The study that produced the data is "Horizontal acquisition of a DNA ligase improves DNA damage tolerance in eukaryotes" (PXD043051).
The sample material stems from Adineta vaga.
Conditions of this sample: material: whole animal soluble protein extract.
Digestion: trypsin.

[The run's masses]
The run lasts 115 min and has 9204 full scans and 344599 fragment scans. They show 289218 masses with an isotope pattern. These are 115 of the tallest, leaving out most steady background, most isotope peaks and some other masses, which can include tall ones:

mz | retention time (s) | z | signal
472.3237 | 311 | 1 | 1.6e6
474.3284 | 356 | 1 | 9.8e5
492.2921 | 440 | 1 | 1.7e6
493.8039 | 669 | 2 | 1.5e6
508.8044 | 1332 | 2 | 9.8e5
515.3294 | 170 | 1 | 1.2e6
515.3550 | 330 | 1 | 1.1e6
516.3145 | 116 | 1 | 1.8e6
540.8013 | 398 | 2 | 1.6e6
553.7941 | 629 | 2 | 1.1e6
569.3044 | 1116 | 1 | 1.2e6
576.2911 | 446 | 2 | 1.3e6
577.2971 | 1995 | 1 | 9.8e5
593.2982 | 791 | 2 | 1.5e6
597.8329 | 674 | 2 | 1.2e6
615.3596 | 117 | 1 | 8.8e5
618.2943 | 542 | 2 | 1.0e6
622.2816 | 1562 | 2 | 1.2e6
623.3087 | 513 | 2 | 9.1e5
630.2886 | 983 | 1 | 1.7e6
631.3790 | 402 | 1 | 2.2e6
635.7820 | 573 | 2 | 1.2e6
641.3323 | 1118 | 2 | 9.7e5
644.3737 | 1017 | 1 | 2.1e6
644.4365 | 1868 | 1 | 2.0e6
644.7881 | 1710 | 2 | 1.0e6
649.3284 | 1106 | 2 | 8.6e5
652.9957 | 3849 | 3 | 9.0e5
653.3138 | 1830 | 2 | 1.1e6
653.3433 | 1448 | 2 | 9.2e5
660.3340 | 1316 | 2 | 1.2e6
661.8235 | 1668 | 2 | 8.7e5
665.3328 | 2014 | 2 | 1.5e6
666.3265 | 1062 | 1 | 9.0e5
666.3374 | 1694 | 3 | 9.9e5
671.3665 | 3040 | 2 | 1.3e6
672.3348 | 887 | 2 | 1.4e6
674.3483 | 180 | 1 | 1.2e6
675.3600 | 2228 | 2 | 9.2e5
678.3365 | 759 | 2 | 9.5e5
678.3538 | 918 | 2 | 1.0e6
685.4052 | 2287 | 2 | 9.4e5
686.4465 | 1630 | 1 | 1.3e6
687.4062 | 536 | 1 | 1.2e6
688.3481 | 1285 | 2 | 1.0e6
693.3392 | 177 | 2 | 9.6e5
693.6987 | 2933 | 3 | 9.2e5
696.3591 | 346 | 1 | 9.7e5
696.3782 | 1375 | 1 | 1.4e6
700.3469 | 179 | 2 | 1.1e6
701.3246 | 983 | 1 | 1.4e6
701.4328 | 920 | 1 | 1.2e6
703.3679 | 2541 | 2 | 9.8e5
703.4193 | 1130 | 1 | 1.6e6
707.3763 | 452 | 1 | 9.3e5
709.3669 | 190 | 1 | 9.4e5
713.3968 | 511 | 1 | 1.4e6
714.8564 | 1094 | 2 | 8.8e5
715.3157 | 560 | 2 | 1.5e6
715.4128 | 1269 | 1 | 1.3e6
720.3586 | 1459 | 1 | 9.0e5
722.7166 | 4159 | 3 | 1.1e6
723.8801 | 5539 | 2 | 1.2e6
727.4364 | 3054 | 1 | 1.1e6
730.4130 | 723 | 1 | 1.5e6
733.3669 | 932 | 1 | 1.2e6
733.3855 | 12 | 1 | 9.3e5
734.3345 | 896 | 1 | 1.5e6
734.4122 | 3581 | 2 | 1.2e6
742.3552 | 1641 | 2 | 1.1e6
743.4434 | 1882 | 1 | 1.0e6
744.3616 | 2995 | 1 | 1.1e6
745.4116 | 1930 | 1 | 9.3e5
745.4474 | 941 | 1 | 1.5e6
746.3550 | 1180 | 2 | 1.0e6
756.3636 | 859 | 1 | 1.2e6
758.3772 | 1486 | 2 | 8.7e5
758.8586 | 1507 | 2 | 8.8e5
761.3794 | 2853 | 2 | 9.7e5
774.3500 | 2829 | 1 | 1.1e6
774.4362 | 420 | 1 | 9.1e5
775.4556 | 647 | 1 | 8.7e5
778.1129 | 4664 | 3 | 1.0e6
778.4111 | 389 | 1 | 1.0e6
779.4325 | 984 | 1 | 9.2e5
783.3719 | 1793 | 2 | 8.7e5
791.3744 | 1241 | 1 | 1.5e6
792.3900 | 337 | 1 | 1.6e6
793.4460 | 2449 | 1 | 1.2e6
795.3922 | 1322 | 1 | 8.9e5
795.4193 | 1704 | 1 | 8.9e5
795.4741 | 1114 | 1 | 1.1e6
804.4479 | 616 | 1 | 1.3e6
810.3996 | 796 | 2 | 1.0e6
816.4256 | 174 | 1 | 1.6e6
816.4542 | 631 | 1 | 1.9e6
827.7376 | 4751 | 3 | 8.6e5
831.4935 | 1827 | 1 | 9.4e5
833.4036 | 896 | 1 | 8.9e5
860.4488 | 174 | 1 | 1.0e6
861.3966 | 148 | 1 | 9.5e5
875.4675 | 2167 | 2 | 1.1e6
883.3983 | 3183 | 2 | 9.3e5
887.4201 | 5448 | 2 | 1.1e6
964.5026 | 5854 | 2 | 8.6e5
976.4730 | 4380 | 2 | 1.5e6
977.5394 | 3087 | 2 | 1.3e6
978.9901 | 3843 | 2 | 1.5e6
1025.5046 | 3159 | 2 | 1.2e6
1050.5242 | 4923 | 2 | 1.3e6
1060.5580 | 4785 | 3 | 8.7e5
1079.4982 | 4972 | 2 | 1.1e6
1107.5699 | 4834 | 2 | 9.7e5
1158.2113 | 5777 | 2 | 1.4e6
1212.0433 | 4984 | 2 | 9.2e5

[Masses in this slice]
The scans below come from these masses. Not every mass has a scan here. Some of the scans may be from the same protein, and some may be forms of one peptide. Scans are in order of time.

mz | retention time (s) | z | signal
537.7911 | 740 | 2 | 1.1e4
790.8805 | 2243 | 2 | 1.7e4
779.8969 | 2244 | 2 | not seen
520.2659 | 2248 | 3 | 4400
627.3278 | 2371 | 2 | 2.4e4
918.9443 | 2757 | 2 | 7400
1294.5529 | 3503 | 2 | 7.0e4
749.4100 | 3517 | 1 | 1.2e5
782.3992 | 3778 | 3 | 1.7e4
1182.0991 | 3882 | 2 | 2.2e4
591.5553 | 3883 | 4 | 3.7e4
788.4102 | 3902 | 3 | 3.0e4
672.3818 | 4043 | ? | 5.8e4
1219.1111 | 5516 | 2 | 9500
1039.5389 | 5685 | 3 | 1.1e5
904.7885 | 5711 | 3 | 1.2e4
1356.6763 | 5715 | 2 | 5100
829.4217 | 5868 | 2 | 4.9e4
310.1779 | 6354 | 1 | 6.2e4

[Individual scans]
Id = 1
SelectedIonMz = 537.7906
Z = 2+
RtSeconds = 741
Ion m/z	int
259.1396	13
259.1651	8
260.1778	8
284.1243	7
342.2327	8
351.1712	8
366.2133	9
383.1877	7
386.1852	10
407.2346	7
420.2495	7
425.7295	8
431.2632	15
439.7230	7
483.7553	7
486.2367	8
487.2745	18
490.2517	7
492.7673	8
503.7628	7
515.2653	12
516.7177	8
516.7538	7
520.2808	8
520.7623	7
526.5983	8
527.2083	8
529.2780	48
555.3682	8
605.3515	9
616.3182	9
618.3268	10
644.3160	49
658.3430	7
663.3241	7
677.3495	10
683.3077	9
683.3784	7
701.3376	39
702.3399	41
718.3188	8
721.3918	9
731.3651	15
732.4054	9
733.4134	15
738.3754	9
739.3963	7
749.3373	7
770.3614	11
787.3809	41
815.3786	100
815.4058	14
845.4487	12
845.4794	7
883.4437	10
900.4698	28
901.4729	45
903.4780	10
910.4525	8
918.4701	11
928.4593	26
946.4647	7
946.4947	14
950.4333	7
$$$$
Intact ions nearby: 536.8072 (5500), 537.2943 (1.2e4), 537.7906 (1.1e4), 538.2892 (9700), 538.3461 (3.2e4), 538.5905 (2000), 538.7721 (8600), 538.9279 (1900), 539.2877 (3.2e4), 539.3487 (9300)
Peak assignments: {"y4": 431.26, "y8": 918.47, "b4": 515.27, "b5 +E": 644.32, "b6 +G": 701.34, "b6(2+)": 351.17, "b7 +N": 815.38, "b8 +L": 928.46, "y8-H2O": 900.47, "b8-H2O": 910.45, "a4": 487.27, "a5": 616.32, "a7": 787.38, "parent-NH3(2+)": 529.28}
Peptide call: RATWEGNLK
Posterior probability: 75%
From: Cathepsin L (IZO911_LOCUS6457, A0A813WN91, Adineta steineri), if the peptide is right

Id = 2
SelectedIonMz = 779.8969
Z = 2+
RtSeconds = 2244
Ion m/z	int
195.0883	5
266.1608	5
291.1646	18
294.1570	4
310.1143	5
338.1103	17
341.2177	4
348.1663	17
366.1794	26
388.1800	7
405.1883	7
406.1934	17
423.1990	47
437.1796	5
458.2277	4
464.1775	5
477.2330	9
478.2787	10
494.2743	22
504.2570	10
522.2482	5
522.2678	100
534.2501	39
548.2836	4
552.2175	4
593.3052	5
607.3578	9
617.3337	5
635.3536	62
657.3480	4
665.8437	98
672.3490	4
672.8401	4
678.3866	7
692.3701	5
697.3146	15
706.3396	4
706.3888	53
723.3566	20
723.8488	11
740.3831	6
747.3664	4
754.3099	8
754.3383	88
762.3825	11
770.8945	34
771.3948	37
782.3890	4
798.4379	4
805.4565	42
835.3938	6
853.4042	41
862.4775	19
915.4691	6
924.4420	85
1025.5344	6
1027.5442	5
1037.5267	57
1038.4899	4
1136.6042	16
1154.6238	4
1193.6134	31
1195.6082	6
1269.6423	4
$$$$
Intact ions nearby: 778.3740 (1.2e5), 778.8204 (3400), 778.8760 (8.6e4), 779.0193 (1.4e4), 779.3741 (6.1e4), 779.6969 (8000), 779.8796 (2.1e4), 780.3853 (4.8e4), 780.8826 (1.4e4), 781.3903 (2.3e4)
Peak assignments: {"y3 +SGK": 291.16, "y4 +D": 406.19, "y5 +A": 477.23, "y6 +G": 534.25, "y7 +Y": 697.31, "y8 +G": 754.34, "y9 +V": 853.40, "y10 +A": 924.44, "y11 +L": 1037.53, "y12 +V": 1136.60, "y13 +G": 1193.61, "y14(2+) +H": 665.84, "y15(2+) +D": 723.36, "b3 +LDH": 366.18, "b4 +G": 423.20, "b5 +V": 522.27, "b6 +L": 635.35, "b7 +A": 706.39, "b8 +V": 805.46, "b9 +G": 862.48, "b10 +Y": 1025.53, "y4-H2O": 388.18, "y9-H2O": 835.39, "b3-H2O": 348.17, "b4-H2O": 405.19, "b5-H2O": 504.26, "b6-H2O": 617.33, "a5": 494.27, "a6": 607.36, "parent-H2O(2+)": 770.89, "internal HG": 195.09, "internal HGV": 294.16, "internal DHG": 310.11, "internal GVLA": 341.22, "parent-H2O(2+) M+1": 771.39}
Peptide call: LDHGVLAVGYGADSGK
Posterior probability: 99%
From: Cathepsin L (IZO911_LOCUS6457, A0A813WN91, Adineta steineri)

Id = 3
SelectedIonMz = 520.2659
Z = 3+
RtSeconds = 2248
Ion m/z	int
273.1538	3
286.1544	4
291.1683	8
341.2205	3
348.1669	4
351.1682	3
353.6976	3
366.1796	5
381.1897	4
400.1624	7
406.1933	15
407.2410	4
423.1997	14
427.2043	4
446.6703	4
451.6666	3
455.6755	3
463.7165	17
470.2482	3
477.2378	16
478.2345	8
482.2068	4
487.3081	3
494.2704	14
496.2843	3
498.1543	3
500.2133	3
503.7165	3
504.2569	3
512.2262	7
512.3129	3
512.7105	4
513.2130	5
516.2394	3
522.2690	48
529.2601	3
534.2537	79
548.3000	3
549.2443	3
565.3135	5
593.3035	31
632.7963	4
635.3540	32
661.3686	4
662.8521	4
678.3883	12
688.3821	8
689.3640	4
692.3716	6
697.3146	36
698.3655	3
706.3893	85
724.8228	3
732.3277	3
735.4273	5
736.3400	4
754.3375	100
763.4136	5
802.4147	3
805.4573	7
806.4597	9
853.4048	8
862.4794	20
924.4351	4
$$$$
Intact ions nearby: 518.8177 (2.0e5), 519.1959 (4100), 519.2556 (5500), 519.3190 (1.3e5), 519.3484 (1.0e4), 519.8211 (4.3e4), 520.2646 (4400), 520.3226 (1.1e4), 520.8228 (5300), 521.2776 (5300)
The same neutral mass as scan 2, at another charge and at about the same time. Recurring here: scan 2's y3, y4, y5, y6, y7, y8, y9 and y10.
Peak assignments: {"y3 +SGK": 291.17, "y4 +D": 406.19, "y5 +A": 477.24, "y6 +G": 534.25, "y7 +Y": 697.31, "y8 +G": 754.34, "y9 +V": 853.40, "y9(2+)": 427.20, "y10 +A": 924.44, "b3 +LDH": 366.18, "b4 +G": 423.20, "b5 +V": 522.27, "b6 +L": 635.35, "b7 +A": 706.39, "b7(2+)": 353.70, "b8 +V": 805.46, "b9 +G": 862.48, "y3-H2O": 273.15, "y6-H2O": 516.24, "b3-H2O": 348.17, "b5-H2O": 504.26, "b7-H2O": 688.38, "a5": 494.27, "internal GVLA": 341.22, "internal HGVL": 407.24}
Peptide call: LDHGVLAVGYGADSGK
Posterior probability: 99%
From: Cathepsin L (IZO911_LOCUS6457, A0A813WN91, Adineta steineri)

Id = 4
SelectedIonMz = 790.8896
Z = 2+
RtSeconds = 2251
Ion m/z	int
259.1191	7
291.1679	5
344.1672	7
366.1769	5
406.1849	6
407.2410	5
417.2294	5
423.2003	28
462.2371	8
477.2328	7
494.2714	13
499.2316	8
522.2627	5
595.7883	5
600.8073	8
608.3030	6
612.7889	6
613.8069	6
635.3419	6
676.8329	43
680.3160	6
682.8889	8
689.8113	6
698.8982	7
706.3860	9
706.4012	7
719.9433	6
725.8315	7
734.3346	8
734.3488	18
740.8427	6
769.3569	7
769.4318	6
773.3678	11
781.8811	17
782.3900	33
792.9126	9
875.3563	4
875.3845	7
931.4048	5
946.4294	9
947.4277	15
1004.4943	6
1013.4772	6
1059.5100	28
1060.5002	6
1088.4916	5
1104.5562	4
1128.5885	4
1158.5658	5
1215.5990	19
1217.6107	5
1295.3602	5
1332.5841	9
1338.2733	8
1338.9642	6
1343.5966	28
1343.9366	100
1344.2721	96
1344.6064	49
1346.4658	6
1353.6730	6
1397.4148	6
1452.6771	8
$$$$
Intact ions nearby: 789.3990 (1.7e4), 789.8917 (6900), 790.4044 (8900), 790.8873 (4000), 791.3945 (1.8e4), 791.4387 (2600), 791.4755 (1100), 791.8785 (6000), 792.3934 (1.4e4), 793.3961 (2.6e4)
Peak assignments: none made
Peptide call: none found

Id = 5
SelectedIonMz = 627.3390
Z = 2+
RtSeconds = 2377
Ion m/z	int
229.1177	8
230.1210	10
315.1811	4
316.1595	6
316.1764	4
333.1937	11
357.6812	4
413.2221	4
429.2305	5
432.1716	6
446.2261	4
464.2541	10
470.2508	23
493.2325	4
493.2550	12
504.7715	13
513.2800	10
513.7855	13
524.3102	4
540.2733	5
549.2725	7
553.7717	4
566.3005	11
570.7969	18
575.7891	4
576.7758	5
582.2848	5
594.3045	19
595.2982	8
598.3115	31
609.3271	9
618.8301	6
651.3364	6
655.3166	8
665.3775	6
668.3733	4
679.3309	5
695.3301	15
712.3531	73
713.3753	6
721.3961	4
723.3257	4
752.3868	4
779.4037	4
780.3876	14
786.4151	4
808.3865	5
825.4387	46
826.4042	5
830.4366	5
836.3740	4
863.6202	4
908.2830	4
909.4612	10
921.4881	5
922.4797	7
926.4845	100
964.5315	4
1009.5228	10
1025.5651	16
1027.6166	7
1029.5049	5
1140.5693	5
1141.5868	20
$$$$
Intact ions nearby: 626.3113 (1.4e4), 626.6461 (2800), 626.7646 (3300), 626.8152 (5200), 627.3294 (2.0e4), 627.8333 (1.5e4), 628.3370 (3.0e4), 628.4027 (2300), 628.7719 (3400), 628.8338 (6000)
Peak assignments: {"y2 +WK": 333.19, "y3 +H": 470.25, "y4 +Q": 598.31, "y5 +N": 712.35, "y6 +L": 825.44, "y6(2+)": 413.22, "y7 +T": 926.48, "y8 +V": 1025.57, "y8(2+)": 513.28, "y9 +D": 1140.57, "y9(2+)": 570.80, "b2 +LD": 229.12, "b4 +VT": 429.23, "b8": 921.49, "y2-H2O": 315.18, "y2-NH3": 316.16, "y5-NH3": 695.33, "y7-NH3": 909.46, "y8-NH3(2+)": 504.77, "b5-H2O": 524.31, "parent-NH3(2+)": 618.83, "internal LNQH": 493.26}
Peptide call: LDVTLNQHWK
Posterior probability: 99%
From: Cathepsin L (IZO911_LOCUS6457, A0A813WN91, Adineta steineri)

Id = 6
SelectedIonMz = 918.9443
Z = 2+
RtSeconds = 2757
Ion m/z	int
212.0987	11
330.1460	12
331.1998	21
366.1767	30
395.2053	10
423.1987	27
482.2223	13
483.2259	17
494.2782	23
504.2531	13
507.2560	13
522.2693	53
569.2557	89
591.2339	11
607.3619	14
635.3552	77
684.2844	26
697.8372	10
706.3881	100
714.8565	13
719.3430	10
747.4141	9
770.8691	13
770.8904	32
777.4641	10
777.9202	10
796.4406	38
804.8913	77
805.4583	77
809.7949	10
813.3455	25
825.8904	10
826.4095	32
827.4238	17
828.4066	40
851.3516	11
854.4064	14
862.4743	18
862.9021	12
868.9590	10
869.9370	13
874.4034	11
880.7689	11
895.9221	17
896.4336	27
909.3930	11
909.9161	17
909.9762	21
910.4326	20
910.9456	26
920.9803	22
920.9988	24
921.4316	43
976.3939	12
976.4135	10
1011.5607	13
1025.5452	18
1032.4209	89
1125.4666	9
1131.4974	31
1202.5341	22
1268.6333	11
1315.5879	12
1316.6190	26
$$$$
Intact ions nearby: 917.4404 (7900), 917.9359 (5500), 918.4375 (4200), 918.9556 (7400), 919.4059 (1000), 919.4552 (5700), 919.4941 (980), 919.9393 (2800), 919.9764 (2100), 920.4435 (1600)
Compared with scan 2, the neutral mass is about 278.09 Da heavier. The peaks in common include that scan's b3, b4, b5, b6, b7, b8, b9 and b10. Shifted by that mass: that scan's y3 to 569.26 (y5 here), y4 to 684.28 (y6 here), y8 to 1032.42 (y10 here), y9 to 1131.50 (y11 here), y10 to 1202.53 (y12 here).
Peak assignments: {"y4": 482.22, "y5 +S": 569.26, "y6 +D": 684.28, "y10": 1032.42, "y11 +V": 1131.50, "y12 +A": 1202.53, "y16(2+)": 804.89, "b3 +LDH": 366.18, "b4 +G": 423.20, "b5 +V": 522.27, "b6 +L": 635.36, "b7 +A": 706.39, "b8 +V": 805.46, "b9 +G": 862.47, "b10 +Y": 1025.55, "b13 +GAD": 1268.63, "b16(2+) +SGK": 770.89, "b17(2+) +D": 828.41, "b5-H2O": 504.25, "b15-H2O(2+)": 697.84, "a4": 395.21, "a8": 777.46, "parent-NH3(2+)": 910.43}
Peptide call: LDHGVLAVGYGADSGKDY
Posterior probability: 99%
From: Cathepsin L (IZO911_LOCUS6457, A0A813WN91, Adineta steineri)

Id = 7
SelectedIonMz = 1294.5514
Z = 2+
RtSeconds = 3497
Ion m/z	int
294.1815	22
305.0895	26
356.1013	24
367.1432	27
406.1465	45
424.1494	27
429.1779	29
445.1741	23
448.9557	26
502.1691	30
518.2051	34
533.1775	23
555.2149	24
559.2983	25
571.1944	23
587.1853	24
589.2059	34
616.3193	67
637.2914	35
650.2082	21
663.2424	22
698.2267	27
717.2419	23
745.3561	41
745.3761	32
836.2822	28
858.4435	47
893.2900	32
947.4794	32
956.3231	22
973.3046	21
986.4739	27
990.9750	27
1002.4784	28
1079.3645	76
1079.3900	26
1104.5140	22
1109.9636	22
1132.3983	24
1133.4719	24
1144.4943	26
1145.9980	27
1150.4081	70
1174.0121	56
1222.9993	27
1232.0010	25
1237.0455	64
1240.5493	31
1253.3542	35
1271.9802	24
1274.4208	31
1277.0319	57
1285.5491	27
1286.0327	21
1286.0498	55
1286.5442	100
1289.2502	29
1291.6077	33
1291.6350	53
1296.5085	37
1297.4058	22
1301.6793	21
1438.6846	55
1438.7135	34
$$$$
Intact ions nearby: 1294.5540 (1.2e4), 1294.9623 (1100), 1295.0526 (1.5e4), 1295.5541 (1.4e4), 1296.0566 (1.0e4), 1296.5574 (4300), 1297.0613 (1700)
Peak assignments: none made
Peptide call: no confident match

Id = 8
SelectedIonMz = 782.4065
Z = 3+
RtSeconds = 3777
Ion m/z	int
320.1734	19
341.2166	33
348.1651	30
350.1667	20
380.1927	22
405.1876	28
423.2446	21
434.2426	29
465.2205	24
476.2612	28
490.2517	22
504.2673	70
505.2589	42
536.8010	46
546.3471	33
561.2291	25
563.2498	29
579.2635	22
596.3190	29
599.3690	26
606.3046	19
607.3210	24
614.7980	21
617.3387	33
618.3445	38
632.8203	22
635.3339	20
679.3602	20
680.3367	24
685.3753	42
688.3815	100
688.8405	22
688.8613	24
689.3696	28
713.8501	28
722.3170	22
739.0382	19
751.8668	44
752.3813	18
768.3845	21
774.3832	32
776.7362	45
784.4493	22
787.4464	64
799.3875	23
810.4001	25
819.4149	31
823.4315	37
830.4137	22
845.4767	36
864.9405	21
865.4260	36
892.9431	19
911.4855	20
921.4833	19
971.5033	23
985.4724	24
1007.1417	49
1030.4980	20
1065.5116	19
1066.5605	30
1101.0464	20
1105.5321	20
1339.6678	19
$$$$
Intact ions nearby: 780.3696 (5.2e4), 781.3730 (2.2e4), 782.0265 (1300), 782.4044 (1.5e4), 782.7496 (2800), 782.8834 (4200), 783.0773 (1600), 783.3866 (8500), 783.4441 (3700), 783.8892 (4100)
Peak assignments: {"y6": 823.43, "y7(2+) +K": 476.26, "y16(2+)": 864.94, "y17(2+) +L": 921.48, "b3 +LD(-h2o)H": 348.17, "b4 +G": 405.19, "b6 +VL": 617.34, "b7 +A": 688.38, "b8 +V": 787.45, "b10(2+) +GY": 504.27, "b17(2+)": 819.41, "y11-NH3(2+)": 632.82, "b15-H2O(2+)": 688.84, "b17-H2O(2+)": 810.40, "b19-NH3(2+)": 985.47, "a3": 320.17, "parent-NH3(3+)": 776.74, "internal GVLA": 341.22}
Peptide call: LD(-h2o)HGVLAVGYGADSGKDYWLVK
Posterior probability: 40%
From: Cathepsin L (IZO911_LOCUS6457, A0A813WN91, Adineta steineri), if the peptide is right

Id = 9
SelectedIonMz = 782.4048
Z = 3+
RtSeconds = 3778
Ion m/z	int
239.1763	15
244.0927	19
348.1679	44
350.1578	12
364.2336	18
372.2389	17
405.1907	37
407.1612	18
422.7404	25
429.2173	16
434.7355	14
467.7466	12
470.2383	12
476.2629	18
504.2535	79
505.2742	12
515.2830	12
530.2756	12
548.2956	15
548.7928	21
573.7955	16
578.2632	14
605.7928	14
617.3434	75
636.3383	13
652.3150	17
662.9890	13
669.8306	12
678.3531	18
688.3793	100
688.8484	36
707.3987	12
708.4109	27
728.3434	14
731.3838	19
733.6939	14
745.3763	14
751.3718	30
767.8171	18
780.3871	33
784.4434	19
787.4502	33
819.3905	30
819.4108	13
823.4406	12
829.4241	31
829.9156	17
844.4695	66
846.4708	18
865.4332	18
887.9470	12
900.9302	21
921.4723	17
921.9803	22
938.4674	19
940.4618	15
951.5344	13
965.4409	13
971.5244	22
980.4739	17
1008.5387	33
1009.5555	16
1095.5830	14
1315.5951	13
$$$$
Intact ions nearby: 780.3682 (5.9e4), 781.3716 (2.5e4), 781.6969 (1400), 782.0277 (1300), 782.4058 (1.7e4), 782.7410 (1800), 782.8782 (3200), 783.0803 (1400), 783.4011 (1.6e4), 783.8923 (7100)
Peak assignments: {"y5": 708.41, "y6 +D": 823.44, "y7 +K": 951.53, "y7(2+)": 476.26, "y8 +G": 1008.54, "y9 +S": 1095.58, "y9(2+)": 548.30, "y12(2+) +GAD": 669.83, "y13(2+) +Y": 751.37, "y15(2+) +VG": 829.42, "y17(2+) +LA": 921.47, "b3 +LD(-h2o)H": 348.17, "b4 +G": 405.19, "b5 +V": 504.25, "b6 +L": 617.34, "b7 +A": 688.38, "b8 +V": 787.45, "b9 +G": 844.47, "b9(2+)": 422.74, "b17(2+)": 819.39, "b18(2+) +Y": 900.93, "y7-NH3(2+)": 467.75, "internal GAD": 244.09, "internal DYWL": 578.26, "y17(2+) M+1": 921.98}
Peptide call: LD(-h2o)HGVLAVGYGADSGKDYWLVK
Posterior probability: 85%
From: Cathepsin L (IZO911_LOCUS6457, A0A813WN91, Adineta steineri)

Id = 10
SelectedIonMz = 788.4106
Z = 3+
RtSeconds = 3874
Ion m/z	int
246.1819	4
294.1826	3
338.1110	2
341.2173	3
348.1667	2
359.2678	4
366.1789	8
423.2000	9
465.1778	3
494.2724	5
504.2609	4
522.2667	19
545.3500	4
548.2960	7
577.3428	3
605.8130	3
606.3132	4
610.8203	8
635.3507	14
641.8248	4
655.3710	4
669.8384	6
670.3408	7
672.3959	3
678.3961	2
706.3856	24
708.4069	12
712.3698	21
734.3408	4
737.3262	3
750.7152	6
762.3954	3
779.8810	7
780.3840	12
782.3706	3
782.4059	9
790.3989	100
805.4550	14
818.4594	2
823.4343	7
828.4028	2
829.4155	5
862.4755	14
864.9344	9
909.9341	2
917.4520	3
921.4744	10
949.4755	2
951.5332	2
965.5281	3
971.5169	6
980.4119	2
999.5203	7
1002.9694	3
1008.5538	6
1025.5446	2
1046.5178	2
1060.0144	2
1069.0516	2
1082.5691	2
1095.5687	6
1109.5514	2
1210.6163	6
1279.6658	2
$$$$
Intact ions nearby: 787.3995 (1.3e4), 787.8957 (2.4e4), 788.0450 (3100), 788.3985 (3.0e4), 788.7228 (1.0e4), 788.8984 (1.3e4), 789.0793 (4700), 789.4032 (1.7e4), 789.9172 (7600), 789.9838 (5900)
Relative to scan 9, this peptide measures about 18.02 Da heavier. Recurring here: that scan's y6, y7, y8, y9, y9(2+), y12(2+), y15(2+) and y17(2+). Moved by the same mass: that scan's b3 to 366.18, b4 to 423.20, b5 to 522.27, b6 to 635.35, b7 to 706.39.
Peak assignments: {"y2 +VK": 246.18, "y3 +L": 359.27, "y4 +W": 545.35, "y5 +Y": 708.41, "y6 +D": 823.43, "y7 +K": 951.53, "y8 +G": 1008.55, "y9 +S": 1095.57, "y9(2+)": 548.30, "y10 +D": 1210.62, "y10(2+)": 605.81, "y12(2+) +GA": 669.84, "y14(2+) +GY": 779.88, "y15(2+) +V": 829.42, "y16(2+) +A": 864.93, "y17(2+) +L": 921.47, "y19(2+) +GV": 999.52, "y20(3+) +H": 712.37, "y21(3+) +D": 750.72, "b3 +LDH": 366.18, "b4 +G": 423.20, "b5 +V": 522.27, "b6 +L": 635.35, "b7 +A": 706.39, "b8 +V": 805.46, "b9 +G": 862.48, "b10 +Y": 1025.54, "b11 +G": 1082.57, "b17(2+)": 828.40, "b18(2+) +Y": 909.93, "b19(2+) +W": 1002.97, "b3-H2O": 348.17, "b5-H2O": 504.26, "a5": 494.27, "a7": 678.40, "parent-H2O(3+)": 782.41, "internal GVLA": 341.22, "internal DYW": 465.18, "y12(2+) M+1": 670.34, "y14(2+) M+1": 780.38}
Peptide call: LDHGVLAVGYGADSGKDYWLVK
Posterior probability: 99%
From: Cathepsin L (IZO911_LOCUS6457, A0A813WN91, Adineta steineri)

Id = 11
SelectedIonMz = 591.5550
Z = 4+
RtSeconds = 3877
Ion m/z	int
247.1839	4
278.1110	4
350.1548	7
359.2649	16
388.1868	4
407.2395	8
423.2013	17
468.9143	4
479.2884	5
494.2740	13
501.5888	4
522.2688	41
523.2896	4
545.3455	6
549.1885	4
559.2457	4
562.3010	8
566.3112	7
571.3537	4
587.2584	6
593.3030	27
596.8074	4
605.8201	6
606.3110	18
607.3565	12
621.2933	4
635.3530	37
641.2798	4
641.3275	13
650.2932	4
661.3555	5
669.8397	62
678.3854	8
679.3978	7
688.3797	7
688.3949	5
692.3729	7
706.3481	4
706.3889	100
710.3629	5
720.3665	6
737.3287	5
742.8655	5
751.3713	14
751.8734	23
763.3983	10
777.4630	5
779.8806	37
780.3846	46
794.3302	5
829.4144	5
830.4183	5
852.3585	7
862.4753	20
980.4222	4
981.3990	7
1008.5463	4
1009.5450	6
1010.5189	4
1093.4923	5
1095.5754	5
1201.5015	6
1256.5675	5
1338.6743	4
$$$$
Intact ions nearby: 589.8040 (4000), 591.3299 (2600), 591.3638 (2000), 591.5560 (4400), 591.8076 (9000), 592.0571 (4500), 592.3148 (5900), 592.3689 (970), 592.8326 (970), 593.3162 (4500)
Same neutral mass as scan 10, in a different charge state and at about the same time. The peaks in common include that scan's b9, y3, y4, y8, y9, y12(2+), y14(2+) and y15(2+).
Peak assignments: {"y3 +LVK": 359.26, "y4 +W": 545.35, "y8": 1008.55, "y9 +S": 1095.58, "y11(2+) +AD": 641.33, "y12 +G": 1338.67, "y12(2+)": 669.84, "y13(2+) +Y": 751.37, "y14(2+) +G": 779.88, "y15(2+) +V": 829.41, "b4": 423.20, "b5 +V": 522.27, "b6 +L": 635.35, "b7 +A": 706.39, "b9 +VG": 862.48, "y10-H2O(2+)": 596.81, "y13-NH3(2+)": 742.87, "b7-H2O": 688.38, "a5": 494.27, "a6": 607.36, "internal HGVL": 407.24, "internal YWLV": 562.30, "y13(2+) M+1": 751.87, "y14(2+) M+1": 780.38}
Peptide call: LDHGVLAVGYGADSGKDYWLVK
Posterior probability: 99%
From: Cathepsin L (IZO911_LOCUS6457, A0A813WN91, Adineta steineri)

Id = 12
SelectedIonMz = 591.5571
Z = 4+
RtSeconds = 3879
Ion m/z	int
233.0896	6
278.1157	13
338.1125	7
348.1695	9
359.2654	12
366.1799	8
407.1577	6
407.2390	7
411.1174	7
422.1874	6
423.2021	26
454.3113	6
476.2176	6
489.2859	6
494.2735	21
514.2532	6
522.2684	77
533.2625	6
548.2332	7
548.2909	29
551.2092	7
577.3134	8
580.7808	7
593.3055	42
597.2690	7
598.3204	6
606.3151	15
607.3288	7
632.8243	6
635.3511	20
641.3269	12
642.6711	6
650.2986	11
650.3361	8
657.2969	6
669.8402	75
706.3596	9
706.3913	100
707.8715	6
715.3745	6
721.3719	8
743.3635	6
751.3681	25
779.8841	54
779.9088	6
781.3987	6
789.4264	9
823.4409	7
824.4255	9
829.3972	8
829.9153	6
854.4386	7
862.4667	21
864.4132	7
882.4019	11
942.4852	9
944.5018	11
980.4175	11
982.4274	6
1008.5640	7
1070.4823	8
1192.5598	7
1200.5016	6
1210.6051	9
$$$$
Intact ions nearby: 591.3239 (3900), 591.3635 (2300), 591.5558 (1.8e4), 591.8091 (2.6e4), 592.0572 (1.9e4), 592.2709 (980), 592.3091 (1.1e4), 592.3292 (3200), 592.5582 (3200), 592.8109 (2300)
Same precursor as scan 11 and at about the same time. The peaks in common include that scan's b7, b9, y3, y8, y11(2+), y12(2+), y13(2+) and y14(2+).
Peak assignments: {"y3 +LVK": 359.27, "y6 +DYW": 823.44, "y8 +GK": 1008.56, "y9(2+) +S": 548.29, "y10 +D": 1210.61, "y11(2+) +A": 641.33, "y12(2+) +G": 669.84, "y13(2+) +Y": 751.37, "y14(2+) +G": 779.88, "b3 +LDH": 366.18, "b4 +G": 423.20, "b5 +V": 522.27, "b6 +L": 635.35, "b7 +A": 706.39, "b9 +VG": 862.47, "b12(2+) +YGA": 577.31, "b16(3+)": 514.25, "y11-NH3(2+)": 632.82, "b3-H2O": 348.17, "a5": 494.27, "internal GYG": 278.12, "internal YGAD": 407.16, "internal HGVL": 407.24}
Peptide call: LDHGVLAVGYGADSGKDYWLVK
Posterior probability: 99%
From: Cathepsin L (IZO911_LOCUS6457, A0A813WN91, Adineta steineri)

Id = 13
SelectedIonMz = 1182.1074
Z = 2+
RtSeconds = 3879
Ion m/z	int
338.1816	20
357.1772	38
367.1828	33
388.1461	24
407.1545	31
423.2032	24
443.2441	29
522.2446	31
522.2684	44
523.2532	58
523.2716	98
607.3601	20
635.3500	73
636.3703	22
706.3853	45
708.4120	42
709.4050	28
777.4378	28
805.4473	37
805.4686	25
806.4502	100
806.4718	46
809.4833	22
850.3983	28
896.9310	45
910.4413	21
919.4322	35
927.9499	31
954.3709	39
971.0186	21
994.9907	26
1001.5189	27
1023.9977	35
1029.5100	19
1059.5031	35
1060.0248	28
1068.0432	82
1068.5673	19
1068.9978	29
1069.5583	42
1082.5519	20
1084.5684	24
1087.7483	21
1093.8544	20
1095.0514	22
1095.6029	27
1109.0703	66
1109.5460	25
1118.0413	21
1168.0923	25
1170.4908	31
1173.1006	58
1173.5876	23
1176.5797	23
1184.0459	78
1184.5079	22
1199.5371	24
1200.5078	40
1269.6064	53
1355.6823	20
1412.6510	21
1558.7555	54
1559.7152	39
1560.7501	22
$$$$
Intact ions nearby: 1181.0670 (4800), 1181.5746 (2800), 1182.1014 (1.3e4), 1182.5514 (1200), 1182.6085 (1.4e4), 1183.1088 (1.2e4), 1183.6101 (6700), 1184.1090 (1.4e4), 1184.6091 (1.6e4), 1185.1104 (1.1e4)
The same neutral mass as scan 12, at another charge and at about the same time. The peaks in common include scan 12's b4, b5, b6 and b7.
Peak assignments: {"y5": 708.41, "y9": 1095.60, "y14": 1558.76, "y18(2+)": 971.02, "y20(2+) +HG": 1068.04, "b4": 423.20, "b5 +V": 522.27, "b6 +L": 635.35, "b7 +A": 706.39, "b8 +V": 805.45, "b11 +GYG": 1082.55, "b14 +ADS": 1355.68, "b20(2+)": 1059.50, "b21(2+) +V": 1109.07, "a3": 338.18, "a6": 607.36, "parent-H2O(2+)": 1173.10, "parent-NH3(2+)": 1173.59, "internal YGAD": 407.15}
Peptide call: LDHGVLAVGYGADSGKDYWLVK
Posterior probability: 99%
From: Cathepsin L (IZO911_LOCUS6457, A0A813WN91, Adineta steineri)

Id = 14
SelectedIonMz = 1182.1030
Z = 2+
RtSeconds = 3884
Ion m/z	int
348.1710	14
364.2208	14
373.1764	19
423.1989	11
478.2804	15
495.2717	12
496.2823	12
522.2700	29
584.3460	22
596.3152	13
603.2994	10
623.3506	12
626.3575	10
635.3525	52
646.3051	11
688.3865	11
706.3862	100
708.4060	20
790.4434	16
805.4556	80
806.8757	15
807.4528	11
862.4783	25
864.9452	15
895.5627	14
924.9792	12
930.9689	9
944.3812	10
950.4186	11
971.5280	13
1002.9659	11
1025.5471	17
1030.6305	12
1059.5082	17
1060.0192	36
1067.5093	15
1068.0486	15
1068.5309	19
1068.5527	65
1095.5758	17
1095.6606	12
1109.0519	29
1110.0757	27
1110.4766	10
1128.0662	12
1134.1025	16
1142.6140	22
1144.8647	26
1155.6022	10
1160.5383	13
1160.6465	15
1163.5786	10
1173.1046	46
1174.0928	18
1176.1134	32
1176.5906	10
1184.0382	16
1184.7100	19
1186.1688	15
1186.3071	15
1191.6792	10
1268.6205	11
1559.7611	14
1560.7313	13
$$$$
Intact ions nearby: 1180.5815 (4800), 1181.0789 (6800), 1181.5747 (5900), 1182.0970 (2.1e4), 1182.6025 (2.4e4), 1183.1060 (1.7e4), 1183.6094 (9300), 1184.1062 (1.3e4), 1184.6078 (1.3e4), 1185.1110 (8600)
The same neutral mass as scan 11, at another charge and at about the same time. The peaks in common include scan 11's b4, b5, b6, b7, b9 and y9.
Peak assignments: {"y5": 708.41, "y9": 1095.58, "y16(2+)": 864.95, "y20(2+)": 1068.05, "b4": 423.20, "b5 +V": 522.27, "b6 +L": 635.35, "b7 +A": 706.39, "b8 +V": 805.46, "b9 +G": 862.48, "b10 +Y": 1025.55, "b13 +GAD": 1268.62, "b19(2+)": 1002.97, "b20(2+) +L": 1059.51, "b21(2+) +V": 1109.05, "b3-H2O": 348.17, "b7-H2O": 688.39, "parent-H2O(2+)": 1173.10, "b20(2+) M+1": 1060.02}
Peptide call: LDHGVLAVGYGADSGKDYWLVK
Posterior probability: 99%
From: Cathepsin L (IZO911_LOCUS6457, A0A813WN91, Adineta steineri)

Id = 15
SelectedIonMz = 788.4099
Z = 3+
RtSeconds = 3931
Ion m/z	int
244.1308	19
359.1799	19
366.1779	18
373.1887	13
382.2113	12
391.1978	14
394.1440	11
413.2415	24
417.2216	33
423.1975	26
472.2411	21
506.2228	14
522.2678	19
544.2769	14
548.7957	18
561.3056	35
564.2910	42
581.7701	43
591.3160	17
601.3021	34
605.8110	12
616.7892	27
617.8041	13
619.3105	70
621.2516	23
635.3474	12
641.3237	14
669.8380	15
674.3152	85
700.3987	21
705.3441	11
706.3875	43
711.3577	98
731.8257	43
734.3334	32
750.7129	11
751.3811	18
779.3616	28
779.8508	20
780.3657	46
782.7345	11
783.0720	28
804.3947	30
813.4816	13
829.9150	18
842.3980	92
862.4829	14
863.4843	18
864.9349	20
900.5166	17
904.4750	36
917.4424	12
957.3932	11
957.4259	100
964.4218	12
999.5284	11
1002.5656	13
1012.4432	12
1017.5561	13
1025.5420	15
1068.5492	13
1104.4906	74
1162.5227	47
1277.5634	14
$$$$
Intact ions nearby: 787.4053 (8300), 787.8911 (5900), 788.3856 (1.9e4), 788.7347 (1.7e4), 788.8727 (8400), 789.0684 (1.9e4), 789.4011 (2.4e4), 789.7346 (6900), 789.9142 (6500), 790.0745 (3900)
Same precursor as scan 10. Recurring here: that scan's b7, b9, b10, y10(2+), y12(2+), y16(2+), y19(2+) and y21(3+).
Peak assignments: {"y10(2+)": 605.81, "y11(2+) +A": 641.32, "y12(2+) +G": 669.84, "y13(2+) +Y": 751.38, "y16(2+) +AVG": 864.93, "y19(2+) +GVL": 999.53, "y21(3+) +DH": 750.71, "b3 +LDH": 366.18, "b4 +G": 423.20, "b5 +V": 522.27, "b6 +L": 635.35, "b7 +A": 706.39, "b9 +VG": 862.48, "b10 +Y": 1025.54, "parent-NH3(3+)": 782.73, "parent-NH3(3+) M+1": 783.07}
Peptide call: LDHGVLAVGYGADSGKDYWLVK
Posterior probability: 90%
From: Cathepsin L (IZO911_LOCUS6457, A0A813WN91, Adineta steineri)
Further peaks fit a co-eluting peptide: LDDKFDMFFNQR [z=2] - y3 417.22, b4 472.24, y4 564.29, b5 619.31, y5 711.36, b6 734.33, y6 842.40, y7 957.43, b8 1012.44, y8 1104.49

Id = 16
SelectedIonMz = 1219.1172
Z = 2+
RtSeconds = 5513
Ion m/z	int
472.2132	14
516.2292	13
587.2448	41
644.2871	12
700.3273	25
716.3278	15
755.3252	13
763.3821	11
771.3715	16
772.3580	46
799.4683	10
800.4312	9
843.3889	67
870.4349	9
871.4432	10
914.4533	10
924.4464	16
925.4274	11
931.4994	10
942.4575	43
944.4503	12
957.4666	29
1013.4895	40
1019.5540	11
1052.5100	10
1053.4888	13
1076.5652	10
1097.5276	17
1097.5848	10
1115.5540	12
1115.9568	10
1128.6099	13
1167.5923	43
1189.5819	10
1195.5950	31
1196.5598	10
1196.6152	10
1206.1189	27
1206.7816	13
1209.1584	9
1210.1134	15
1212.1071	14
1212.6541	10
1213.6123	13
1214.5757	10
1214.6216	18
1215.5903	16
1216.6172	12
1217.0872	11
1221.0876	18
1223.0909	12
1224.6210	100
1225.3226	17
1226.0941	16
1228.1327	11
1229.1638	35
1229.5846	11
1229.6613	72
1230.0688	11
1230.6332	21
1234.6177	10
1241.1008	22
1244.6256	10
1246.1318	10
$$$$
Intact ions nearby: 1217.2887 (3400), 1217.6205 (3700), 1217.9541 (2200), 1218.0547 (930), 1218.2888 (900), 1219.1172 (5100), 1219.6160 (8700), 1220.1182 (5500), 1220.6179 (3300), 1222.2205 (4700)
Peak assignments: {"y5": 472.21, "y6 +D": 587.24, "y7 +I": 700.33, "y8 +A": 771.37, "y9 +V": 870.43, "y10 +S": 957.47, "y12 +PI": 1167.59, "y13 +G": 1224.62, "b5": 516.23, "b6 +Q": 644.29, "b7 +Q": 772.36, "b8 +A": 843.39, "b9 +V": 942.46, "b10 +A": 1013.49, "b12 +TV": 1213.61, "b7-NH3": 755.33, "b9-H2O": 924.45, "b9-NH3": 925.43, "b11-NH3": 1097.53, "b12-H2O": 1195.60, "b12-NH3": 1196.56, "parent-H2O(2+)": 1210.11, "b12 M+1": 1214.62}
Peptide call: DESALQQAVATVGPISVAIDAGHTS
Posterior probability: 99%
From: Cathepsin L (IZO911_LOCUS6457, A0A813WN91, Adineta steineri)

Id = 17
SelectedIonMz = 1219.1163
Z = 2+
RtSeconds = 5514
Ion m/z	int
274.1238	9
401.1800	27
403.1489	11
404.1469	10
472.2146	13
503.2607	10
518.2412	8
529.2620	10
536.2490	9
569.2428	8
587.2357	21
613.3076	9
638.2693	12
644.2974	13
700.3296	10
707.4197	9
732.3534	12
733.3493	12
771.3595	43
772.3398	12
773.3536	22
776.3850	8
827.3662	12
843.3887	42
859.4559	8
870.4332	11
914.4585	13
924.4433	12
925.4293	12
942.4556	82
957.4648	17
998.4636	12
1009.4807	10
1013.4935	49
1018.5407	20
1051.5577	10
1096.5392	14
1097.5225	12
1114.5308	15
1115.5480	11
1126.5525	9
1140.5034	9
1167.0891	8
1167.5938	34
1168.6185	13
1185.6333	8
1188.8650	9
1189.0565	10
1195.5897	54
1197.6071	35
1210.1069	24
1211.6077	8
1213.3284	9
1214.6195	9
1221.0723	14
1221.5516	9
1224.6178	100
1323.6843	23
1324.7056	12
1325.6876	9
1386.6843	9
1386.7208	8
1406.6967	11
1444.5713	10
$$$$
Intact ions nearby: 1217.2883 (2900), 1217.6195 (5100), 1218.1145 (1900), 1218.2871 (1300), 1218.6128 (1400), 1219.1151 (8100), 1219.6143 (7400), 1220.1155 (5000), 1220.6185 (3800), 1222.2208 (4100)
Same precursor as scan 16 and at about the same time. The peaks in common include that scan's y5, y6, y7, y8, y9, y10, y12 and y13.
Peak assignments: {"y4": 401.18, "y5 +A": 472.21, "y6 +D": 587.24, "y7 +I": 700.33, "y8 +A": 771.36, "y9 +V": 870.43, "y10 +S": 957.46, "y12 +PI": 1167.59, "y13 +G": 1224.62, "y14 +V": 1323.68, "b4": 403.15, "b6 +LQ": 644.30, "b7 +Q": 772.34, "b8 +A": 843.39, "b9 +V": 942.46, "b10 +A": 1013.49, "b11 +T": 1114.53, "y6-H2O": 569.24, "b9-H2O": 924.44, "b9-NH3": 925.43, "b11-H2O": 1096.54, "b11-NH3": 1097.52, "b12-H2O": 1195.59, "a9": 914.46, "parent-H2O(2+)": 1210.11}
Peptide call: DESALQQAVATVGPISVAIDAGHTS
Posterior probability: 99%
From: Cathepsin L (IZO911_LOCUS6457, A0A813WN91, Adineta steineri)

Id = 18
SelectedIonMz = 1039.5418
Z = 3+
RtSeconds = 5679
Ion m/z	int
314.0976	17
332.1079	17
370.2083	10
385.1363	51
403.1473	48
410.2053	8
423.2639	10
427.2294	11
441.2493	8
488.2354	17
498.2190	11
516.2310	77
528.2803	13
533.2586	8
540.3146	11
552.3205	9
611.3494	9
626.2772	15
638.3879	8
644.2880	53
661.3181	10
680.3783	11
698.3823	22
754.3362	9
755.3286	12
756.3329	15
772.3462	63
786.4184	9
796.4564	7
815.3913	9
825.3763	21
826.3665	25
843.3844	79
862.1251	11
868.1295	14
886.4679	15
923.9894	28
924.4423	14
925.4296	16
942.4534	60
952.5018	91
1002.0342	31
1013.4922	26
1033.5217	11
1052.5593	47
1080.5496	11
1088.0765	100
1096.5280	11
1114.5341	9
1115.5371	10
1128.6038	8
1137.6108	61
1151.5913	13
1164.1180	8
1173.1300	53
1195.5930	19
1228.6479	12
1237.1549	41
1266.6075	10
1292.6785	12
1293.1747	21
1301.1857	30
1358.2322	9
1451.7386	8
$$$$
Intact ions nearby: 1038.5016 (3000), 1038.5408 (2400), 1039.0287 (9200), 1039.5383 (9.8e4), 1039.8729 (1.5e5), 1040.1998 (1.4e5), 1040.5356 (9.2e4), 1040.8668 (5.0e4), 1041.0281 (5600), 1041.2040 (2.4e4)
Relative to scan 16, this peptide measures about 679.38 Da heavier. Recurring here: that scan's b5, b6, b7, b8, b9 and b10. Moved by the same mass: scan 16's y5 to 1151.59 (y10 here), y6 to 1266.61 (y11 here).
Peak assignments: {"y3 +LYK": 423.26, "y5 +FQ": 698.38, "y7 +TS": 886.47, "y9 +GH": 1080.55, "y10 +A": 1151.59, "y11 +D": 1266.61, "y17(2+)": 923.99, "y18(2+) +G": 952.50, "y19(2+) +V": 1002.03, "y20(2+) +T": 1052.56, "y21(2+) +A": 1088.08, "y22(2+) +V": 1137.61, "y23(2+) +A": 1173.13, "y24(2+) +Q": 1237.15, "y25(2+) +Q": 1301.19, "b3 +DES": 332.11, "b4 +A": 403.15, "b5 +L": 516.23, "b6 +Q": 644.29, "b7 +Q": 772.35, "b8 +A": 843.38, "b9 +V": 942.45, "b10 +A": 1013.49, "b11 +T": 1114.53, "y22-H2O(2+)": 1128.60, "y23-H2O(2+)": 1164.12, "y24-NH3(2+)": 1228.65, "y25-NH3(2+)": 1292.68, "b3-H2O": 314.10, "b4-H2O": 385.14, "b5-H2O": 498.22, "b6-H2O": 626.28, "b7-H2O": 754.34, "b7-NH3": 755.33, "b8-H2O": 825.38, "b8-NH3": 826.37, "b9-H2O": 924.44, "b9-NH3": 925.43, "b11-H2O": 1096.53, "b12-H2O": 1195.59, "a5": 488.24, "a8": 815.39, "parent-H2O(3+)": 1033.52, "internal LQQ": 370.21, "internal QQAV": 427.23, "internal ALQQ": 441.25, "b11 M+1": 1115.54, "y25-NH3(2+) M+1": 1293.17}
Peptide call: DESALQQAVATVGPISVAIDAGHTSFQLYK
Posterior probability: 99%
From: Cathepsin L (IZO911_LOCUS6457, A0A813WN91, Adineta steineri)

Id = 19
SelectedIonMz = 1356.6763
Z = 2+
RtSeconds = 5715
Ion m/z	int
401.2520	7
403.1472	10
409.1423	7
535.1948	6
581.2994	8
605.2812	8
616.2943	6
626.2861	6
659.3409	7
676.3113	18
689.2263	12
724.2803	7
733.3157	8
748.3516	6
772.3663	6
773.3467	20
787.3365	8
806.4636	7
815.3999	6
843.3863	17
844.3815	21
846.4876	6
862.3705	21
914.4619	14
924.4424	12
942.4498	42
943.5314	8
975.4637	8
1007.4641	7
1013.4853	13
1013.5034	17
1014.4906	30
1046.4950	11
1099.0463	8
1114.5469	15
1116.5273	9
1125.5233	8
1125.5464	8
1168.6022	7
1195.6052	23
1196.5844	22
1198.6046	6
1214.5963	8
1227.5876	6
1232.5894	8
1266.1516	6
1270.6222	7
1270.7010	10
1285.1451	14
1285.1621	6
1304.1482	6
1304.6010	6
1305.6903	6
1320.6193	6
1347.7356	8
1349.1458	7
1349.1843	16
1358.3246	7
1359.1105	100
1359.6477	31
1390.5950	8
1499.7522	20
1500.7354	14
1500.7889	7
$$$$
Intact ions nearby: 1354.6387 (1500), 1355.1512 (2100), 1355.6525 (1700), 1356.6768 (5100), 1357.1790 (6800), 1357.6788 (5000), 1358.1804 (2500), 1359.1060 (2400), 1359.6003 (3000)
Against scan 16, this peptide measures about 275.12 Da heavier. Shared peaks include that scan's b8, b9 and b10. Shifted by that mass: that scan's y6 to 862.37 (y8 here), y7 to 975.46 (y9 here), y8 to 1046.50 (y10 here), y10 to 1232.59 (y12 here), y13 to 1499.75 (y15 here).
Peak assignments: {"y6": 676.31, "y8 +DA": 862.37, "y9 +I": 975.46, "y10 +A": 1046.50, "y12 +SV": 1232.59, "y15 +GPI": 1499.75, "y22(2+)": 1099.05, "b4": 403.15, "b8": 843.39, "b9 +V": 942.45, "b10 +A": 1013.49, "b11 +T": 1114.55, "b13 +VG": 1270.62, "y12-H2O": 1214.60, "b6-H2O": 626.29, "b9-H2O": 924.44, "b12-H2O": 1195.61, "b12-NH3": 1196.58, "a9": 914.46}
Peptide call: DESALQQAVATVGPISVAIDAGHTSFQ
Posterior probability: 99%
From: Cathepsin L (IZO911_LOCUS6457, A0A813WN91, Adineta steineri)

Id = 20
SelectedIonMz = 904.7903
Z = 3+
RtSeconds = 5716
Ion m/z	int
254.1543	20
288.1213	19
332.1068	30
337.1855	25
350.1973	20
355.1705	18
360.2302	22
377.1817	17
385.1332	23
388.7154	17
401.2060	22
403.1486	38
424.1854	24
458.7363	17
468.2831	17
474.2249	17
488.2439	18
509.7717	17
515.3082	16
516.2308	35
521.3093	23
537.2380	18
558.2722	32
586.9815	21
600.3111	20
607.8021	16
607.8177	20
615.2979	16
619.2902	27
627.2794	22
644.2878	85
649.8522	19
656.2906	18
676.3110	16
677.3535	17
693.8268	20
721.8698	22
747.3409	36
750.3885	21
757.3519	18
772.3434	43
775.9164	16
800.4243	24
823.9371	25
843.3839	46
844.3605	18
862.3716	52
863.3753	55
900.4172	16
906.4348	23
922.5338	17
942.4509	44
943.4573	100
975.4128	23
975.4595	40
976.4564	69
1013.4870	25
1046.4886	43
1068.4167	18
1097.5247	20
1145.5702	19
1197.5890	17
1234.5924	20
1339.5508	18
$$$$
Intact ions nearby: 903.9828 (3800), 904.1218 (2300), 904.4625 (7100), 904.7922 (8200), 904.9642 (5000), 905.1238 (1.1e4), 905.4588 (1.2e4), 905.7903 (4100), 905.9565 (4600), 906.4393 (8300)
The same neutral mass as scan 19, at another charge and at about the same time. The peaks in common include that scan's b4, b8, b9, b10, y6, y8, y9 and y10.
Peak assignments: {"y5": 619.29, "y6 +G": 676.31, "y7 +A": 747.34, "y8 +D": 862.37, "y9 +I": 975.46, "y10 +A": 1046.49, "y11 +V": 1145.57, "y14(2+) +PIS": 721.87, "y15(2+) +G": 750.39, "b3 +DES": 332.11, "b4 +A": 403.15, "b5 +L": 516.23, "b6 +Q": 644.29, "b7 +Q": 772.34, "b8 +A": 843.38, "b9 +V": 942.45, "b10 +A": 1013.49, "y8-H2O": 844.36, "y12-H2O(2+)": 607.80, "b4-H2O": 385.13, "b11-NH3": 1097.52, "internal ESA": 288.12, "internal ESAL": 401.21, "internal PISVA": 468.28, "y8 M+1": 863.38}
Peptide call: DESALQQAVATVGPISVAIDAGHTSFQ
Posterior probability: 99%
From: Cathepsin L (IZO911_LOCUS6457, A0A813WN91, Adineta steineri)

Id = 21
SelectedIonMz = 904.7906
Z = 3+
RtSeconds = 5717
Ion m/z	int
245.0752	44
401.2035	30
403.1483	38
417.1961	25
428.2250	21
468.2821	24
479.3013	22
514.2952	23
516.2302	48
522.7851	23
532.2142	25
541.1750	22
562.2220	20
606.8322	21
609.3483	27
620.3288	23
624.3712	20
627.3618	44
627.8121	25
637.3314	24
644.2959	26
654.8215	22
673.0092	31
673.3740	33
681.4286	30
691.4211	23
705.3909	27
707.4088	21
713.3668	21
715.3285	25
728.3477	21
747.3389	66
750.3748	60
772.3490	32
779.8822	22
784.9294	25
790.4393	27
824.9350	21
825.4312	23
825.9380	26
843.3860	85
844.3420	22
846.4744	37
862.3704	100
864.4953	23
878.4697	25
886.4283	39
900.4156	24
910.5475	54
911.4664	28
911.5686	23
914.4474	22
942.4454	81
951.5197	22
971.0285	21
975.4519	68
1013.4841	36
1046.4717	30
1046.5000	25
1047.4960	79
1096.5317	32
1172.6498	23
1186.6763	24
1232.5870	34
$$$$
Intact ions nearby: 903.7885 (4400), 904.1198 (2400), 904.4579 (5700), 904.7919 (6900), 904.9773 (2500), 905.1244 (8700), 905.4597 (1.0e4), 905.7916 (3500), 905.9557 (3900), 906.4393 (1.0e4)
Same precursor as scan 20 and at about the same time. Recurring here: scan 20's b8, b9, b10, y7, y8, y9, y10 and y15(2+).
Peak assignments: {"y7": 747.34, "y8 +D": 862.37, "y9 +I": 975.45, "y10 +A": 1046.50, "y12 +SV": 1232.59, "y15(2+) +GPI": 750.37, "b2 +DE": 245.08, "b4 +SA": 403.15, "b5 +L": 516.23, "b6 +Q": 644.30, "b7 +Q": 772.35, "b8 +A": 843.39, "b9 +V": 942.45, "b10 +A": 1013.48, "y8-H2O": 844.34, "y14-NH3(2+)": 713.37, "b11-H2O": 1096.53, "internal ESAL": 401.20, "internal PISVA": 468.28}
Peptide call: DESALQQAVATVGPISVAIDAGHTSFQ
Posterior probability: 99%
From: Cathepsin L (IZO911_LOCUS6457, A0A813WN91, Adineta steineri)

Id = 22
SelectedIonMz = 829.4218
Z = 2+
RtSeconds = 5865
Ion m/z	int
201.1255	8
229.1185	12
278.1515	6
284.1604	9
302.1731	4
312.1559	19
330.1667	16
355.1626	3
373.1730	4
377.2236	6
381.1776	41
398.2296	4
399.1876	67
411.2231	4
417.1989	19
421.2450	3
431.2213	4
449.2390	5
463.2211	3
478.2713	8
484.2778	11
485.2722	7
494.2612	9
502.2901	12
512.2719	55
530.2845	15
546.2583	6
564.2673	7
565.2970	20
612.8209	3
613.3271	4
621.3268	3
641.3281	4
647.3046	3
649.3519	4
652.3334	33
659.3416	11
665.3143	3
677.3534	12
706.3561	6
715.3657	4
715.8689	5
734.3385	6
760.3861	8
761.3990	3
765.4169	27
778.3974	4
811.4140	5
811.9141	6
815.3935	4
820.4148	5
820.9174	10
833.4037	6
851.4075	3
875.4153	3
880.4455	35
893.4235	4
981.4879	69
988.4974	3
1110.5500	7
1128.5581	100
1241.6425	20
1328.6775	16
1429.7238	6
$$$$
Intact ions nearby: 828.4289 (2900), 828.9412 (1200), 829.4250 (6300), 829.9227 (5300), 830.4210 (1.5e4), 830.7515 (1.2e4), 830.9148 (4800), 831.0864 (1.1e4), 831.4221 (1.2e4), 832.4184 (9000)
Peak assignments: {"y3 +MVK": 377.22, "y4 +T": 478.27, "y5 +S": 565.30, "y6 +S": 652.33, "y7 +L": 765.42, "y8 +D": 880.45, "y9 +T": 981.49, "b5": 564.27, "b6 +L": 677.35, "b7 +T": 778.40, "b8 +D": 893.42, "b5-H2O": 546.26, "b6-H2O": 659.34, "b7-H2O": 760.39, "b8-H2O": 875.42, "b9-H2O": 988.50, "a6": 649.35, "parent-H2O(2+)": 820.41, "parent-NH3(2+)": 820.92, "internal TSI-H2O": 284.16, "internal TSI": 302.17, "internal LTD-H2O": 312.16, "internal LTD": 330.17, "internal TDLS": 417.20, "internal FTSI": 449.24}
Peptide call: DFTSILTDLSSTMVK
Posterior probability: 99%
From: BSD domain-containing protein (XAT740_LOCUS34305, A0A815L1Z2, Adineta ricciae)

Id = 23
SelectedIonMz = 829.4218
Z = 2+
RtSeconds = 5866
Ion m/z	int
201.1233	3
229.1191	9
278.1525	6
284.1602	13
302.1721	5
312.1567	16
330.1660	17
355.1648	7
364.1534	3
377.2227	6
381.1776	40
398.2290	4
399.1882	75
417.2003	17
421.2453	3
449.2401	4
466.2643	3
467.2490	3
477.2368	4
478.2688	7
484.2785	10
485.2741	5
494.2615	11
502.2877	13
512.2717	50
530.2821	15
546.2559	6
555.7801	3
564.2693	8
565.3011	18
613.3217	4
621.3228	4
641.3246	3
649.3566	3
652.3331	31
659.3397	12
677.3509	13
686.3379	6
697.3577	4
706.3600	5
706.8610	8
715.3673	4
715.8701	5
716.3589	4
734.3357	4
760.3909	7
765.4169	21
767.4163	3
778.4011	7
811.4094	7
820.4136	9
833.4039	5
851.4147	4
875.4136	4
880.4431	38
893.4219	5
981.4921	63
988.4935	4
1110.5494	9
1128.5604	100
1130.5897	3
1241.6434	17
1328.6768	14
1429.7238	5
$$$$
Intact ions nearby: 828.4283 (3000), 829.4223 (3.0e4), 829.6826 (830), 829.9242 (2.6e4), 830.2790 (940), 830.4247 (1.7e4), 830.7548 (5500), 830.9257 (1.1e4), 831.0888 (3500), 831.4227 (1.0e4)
The same precursor as scan 22 and at about the same time. Shared peaks include that scan's b8, y3, y4, y5, y6, y7, y8 and y9.
Peak assignments: {"y3 +MVK": 377.22, "y4 +T": 478.27, "y5 +S": 565.30, "y6 +S": 652.33, "y7 +L": 765.42, "y8 +D": 880.44, "y9 +T": 981.49, "b3 +DFT": 364.15, "b5 +SI": 564.27, "b6 +L": 677.35, "b7 +T": 778.40, "b8 +D": 893.42, "b5-H2O": 546.26, "b6-H2O": 659.34, "b7-H2O": 760.39, "b8-H2O": 875.41, "b9-H2O": 988.49, "a6": 649.36, "parent-H2O(2+)": 820.41, "internal TSI-H2O": 284.16, "internal TSI": 302.17, "internal LTD-H2O": 312.16, "internal LTD": 330.17, "internal TDLS": 417.20, "internal FTSI": 449.24}
Peptide call: DFTSILTDLSSTMVK
Posterior probability: 98%
From: BSD domain-containing protein (XAT740_LOCUS34305, A0A815L1Z2, Adineta ricciae)

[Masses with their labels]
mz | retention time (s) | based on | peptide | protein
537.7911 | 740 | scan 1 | RATWEGNLK (uncertain) | Cathepsin L (A0A813WN91), if the peptide is right
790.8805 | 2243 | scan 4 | no label | -
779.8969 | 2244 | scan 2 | LDHGVLAVGYGADSGK | Cathepsin L (A0A813WN91)
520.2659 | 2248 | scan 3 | LDHGVLAVGYGADSGK | Cathepsin L (A0A813WN91)
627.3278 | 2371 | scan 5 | LDVTLNQHWK | Cathepsin L (A0A813WN91)
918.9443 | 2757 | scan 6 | LDHGVLAVGYGADSGKDY | Cathepsin L (A0A813WN91)
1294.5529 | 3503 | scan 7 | no label | -
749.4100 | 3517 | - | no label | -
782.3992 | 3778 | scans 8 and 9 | LD(-h2o)HGVLAVGYGADSGKDYWLVK | Cathepsin L (A0A813WN91)
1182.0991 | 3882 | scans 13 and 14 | LDHGVLAVGYGADSGKDYWLVK | Cathepsin L (A0A813WN91)
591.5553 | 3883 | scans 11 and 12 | LDHGVLAVGYGADSGKDYWLVK | Cathepsin L (A0A813WN91)
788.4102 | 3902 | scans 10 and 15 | LDHGVLAVGYGADSGKDYWLVK | Cathepsin L (A0A813WN91)
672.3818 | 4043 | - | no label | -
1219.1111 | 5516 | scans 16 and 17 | DESALQQAVATVGPISVAIDAGHTS | Cathepsin L (A0A813WN91)
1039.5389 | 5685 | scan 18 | DESALQQAVATVGPISVAIDAGHTSFQLYK | Cathepsin L (A0A813WN91)
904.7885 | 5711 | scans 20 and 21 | DESALQQAVATVGPISVAIDAGHTSFQ | Cathepsin L (A0A813WN91)
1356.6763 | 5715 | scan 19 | DESALQQAVATVGPISVAIDAGHTSFQ | Cathepsin L (A0A813WN91)
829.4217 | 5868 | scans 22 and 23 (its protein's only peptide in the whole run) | DFTSILTDLSSTMVK | BSD domain-containing protein (A0A815L1Z2) (rests on one peptide)
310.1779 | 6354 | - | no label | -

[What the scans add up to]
- Scans 2, 3, 5, 6, 9, 10, 11, 12, 13, 14, 15, 16, 17, 18, 19, 20 and 21: 7 peptides of Cathepsin L (IZO911_LOCUS6457, A0A813WN91, Adineta steineri). These scans cover residues 49-58, 265-294 and 308-329 of its 363 residues. Scans 1 and 8 may belong here too.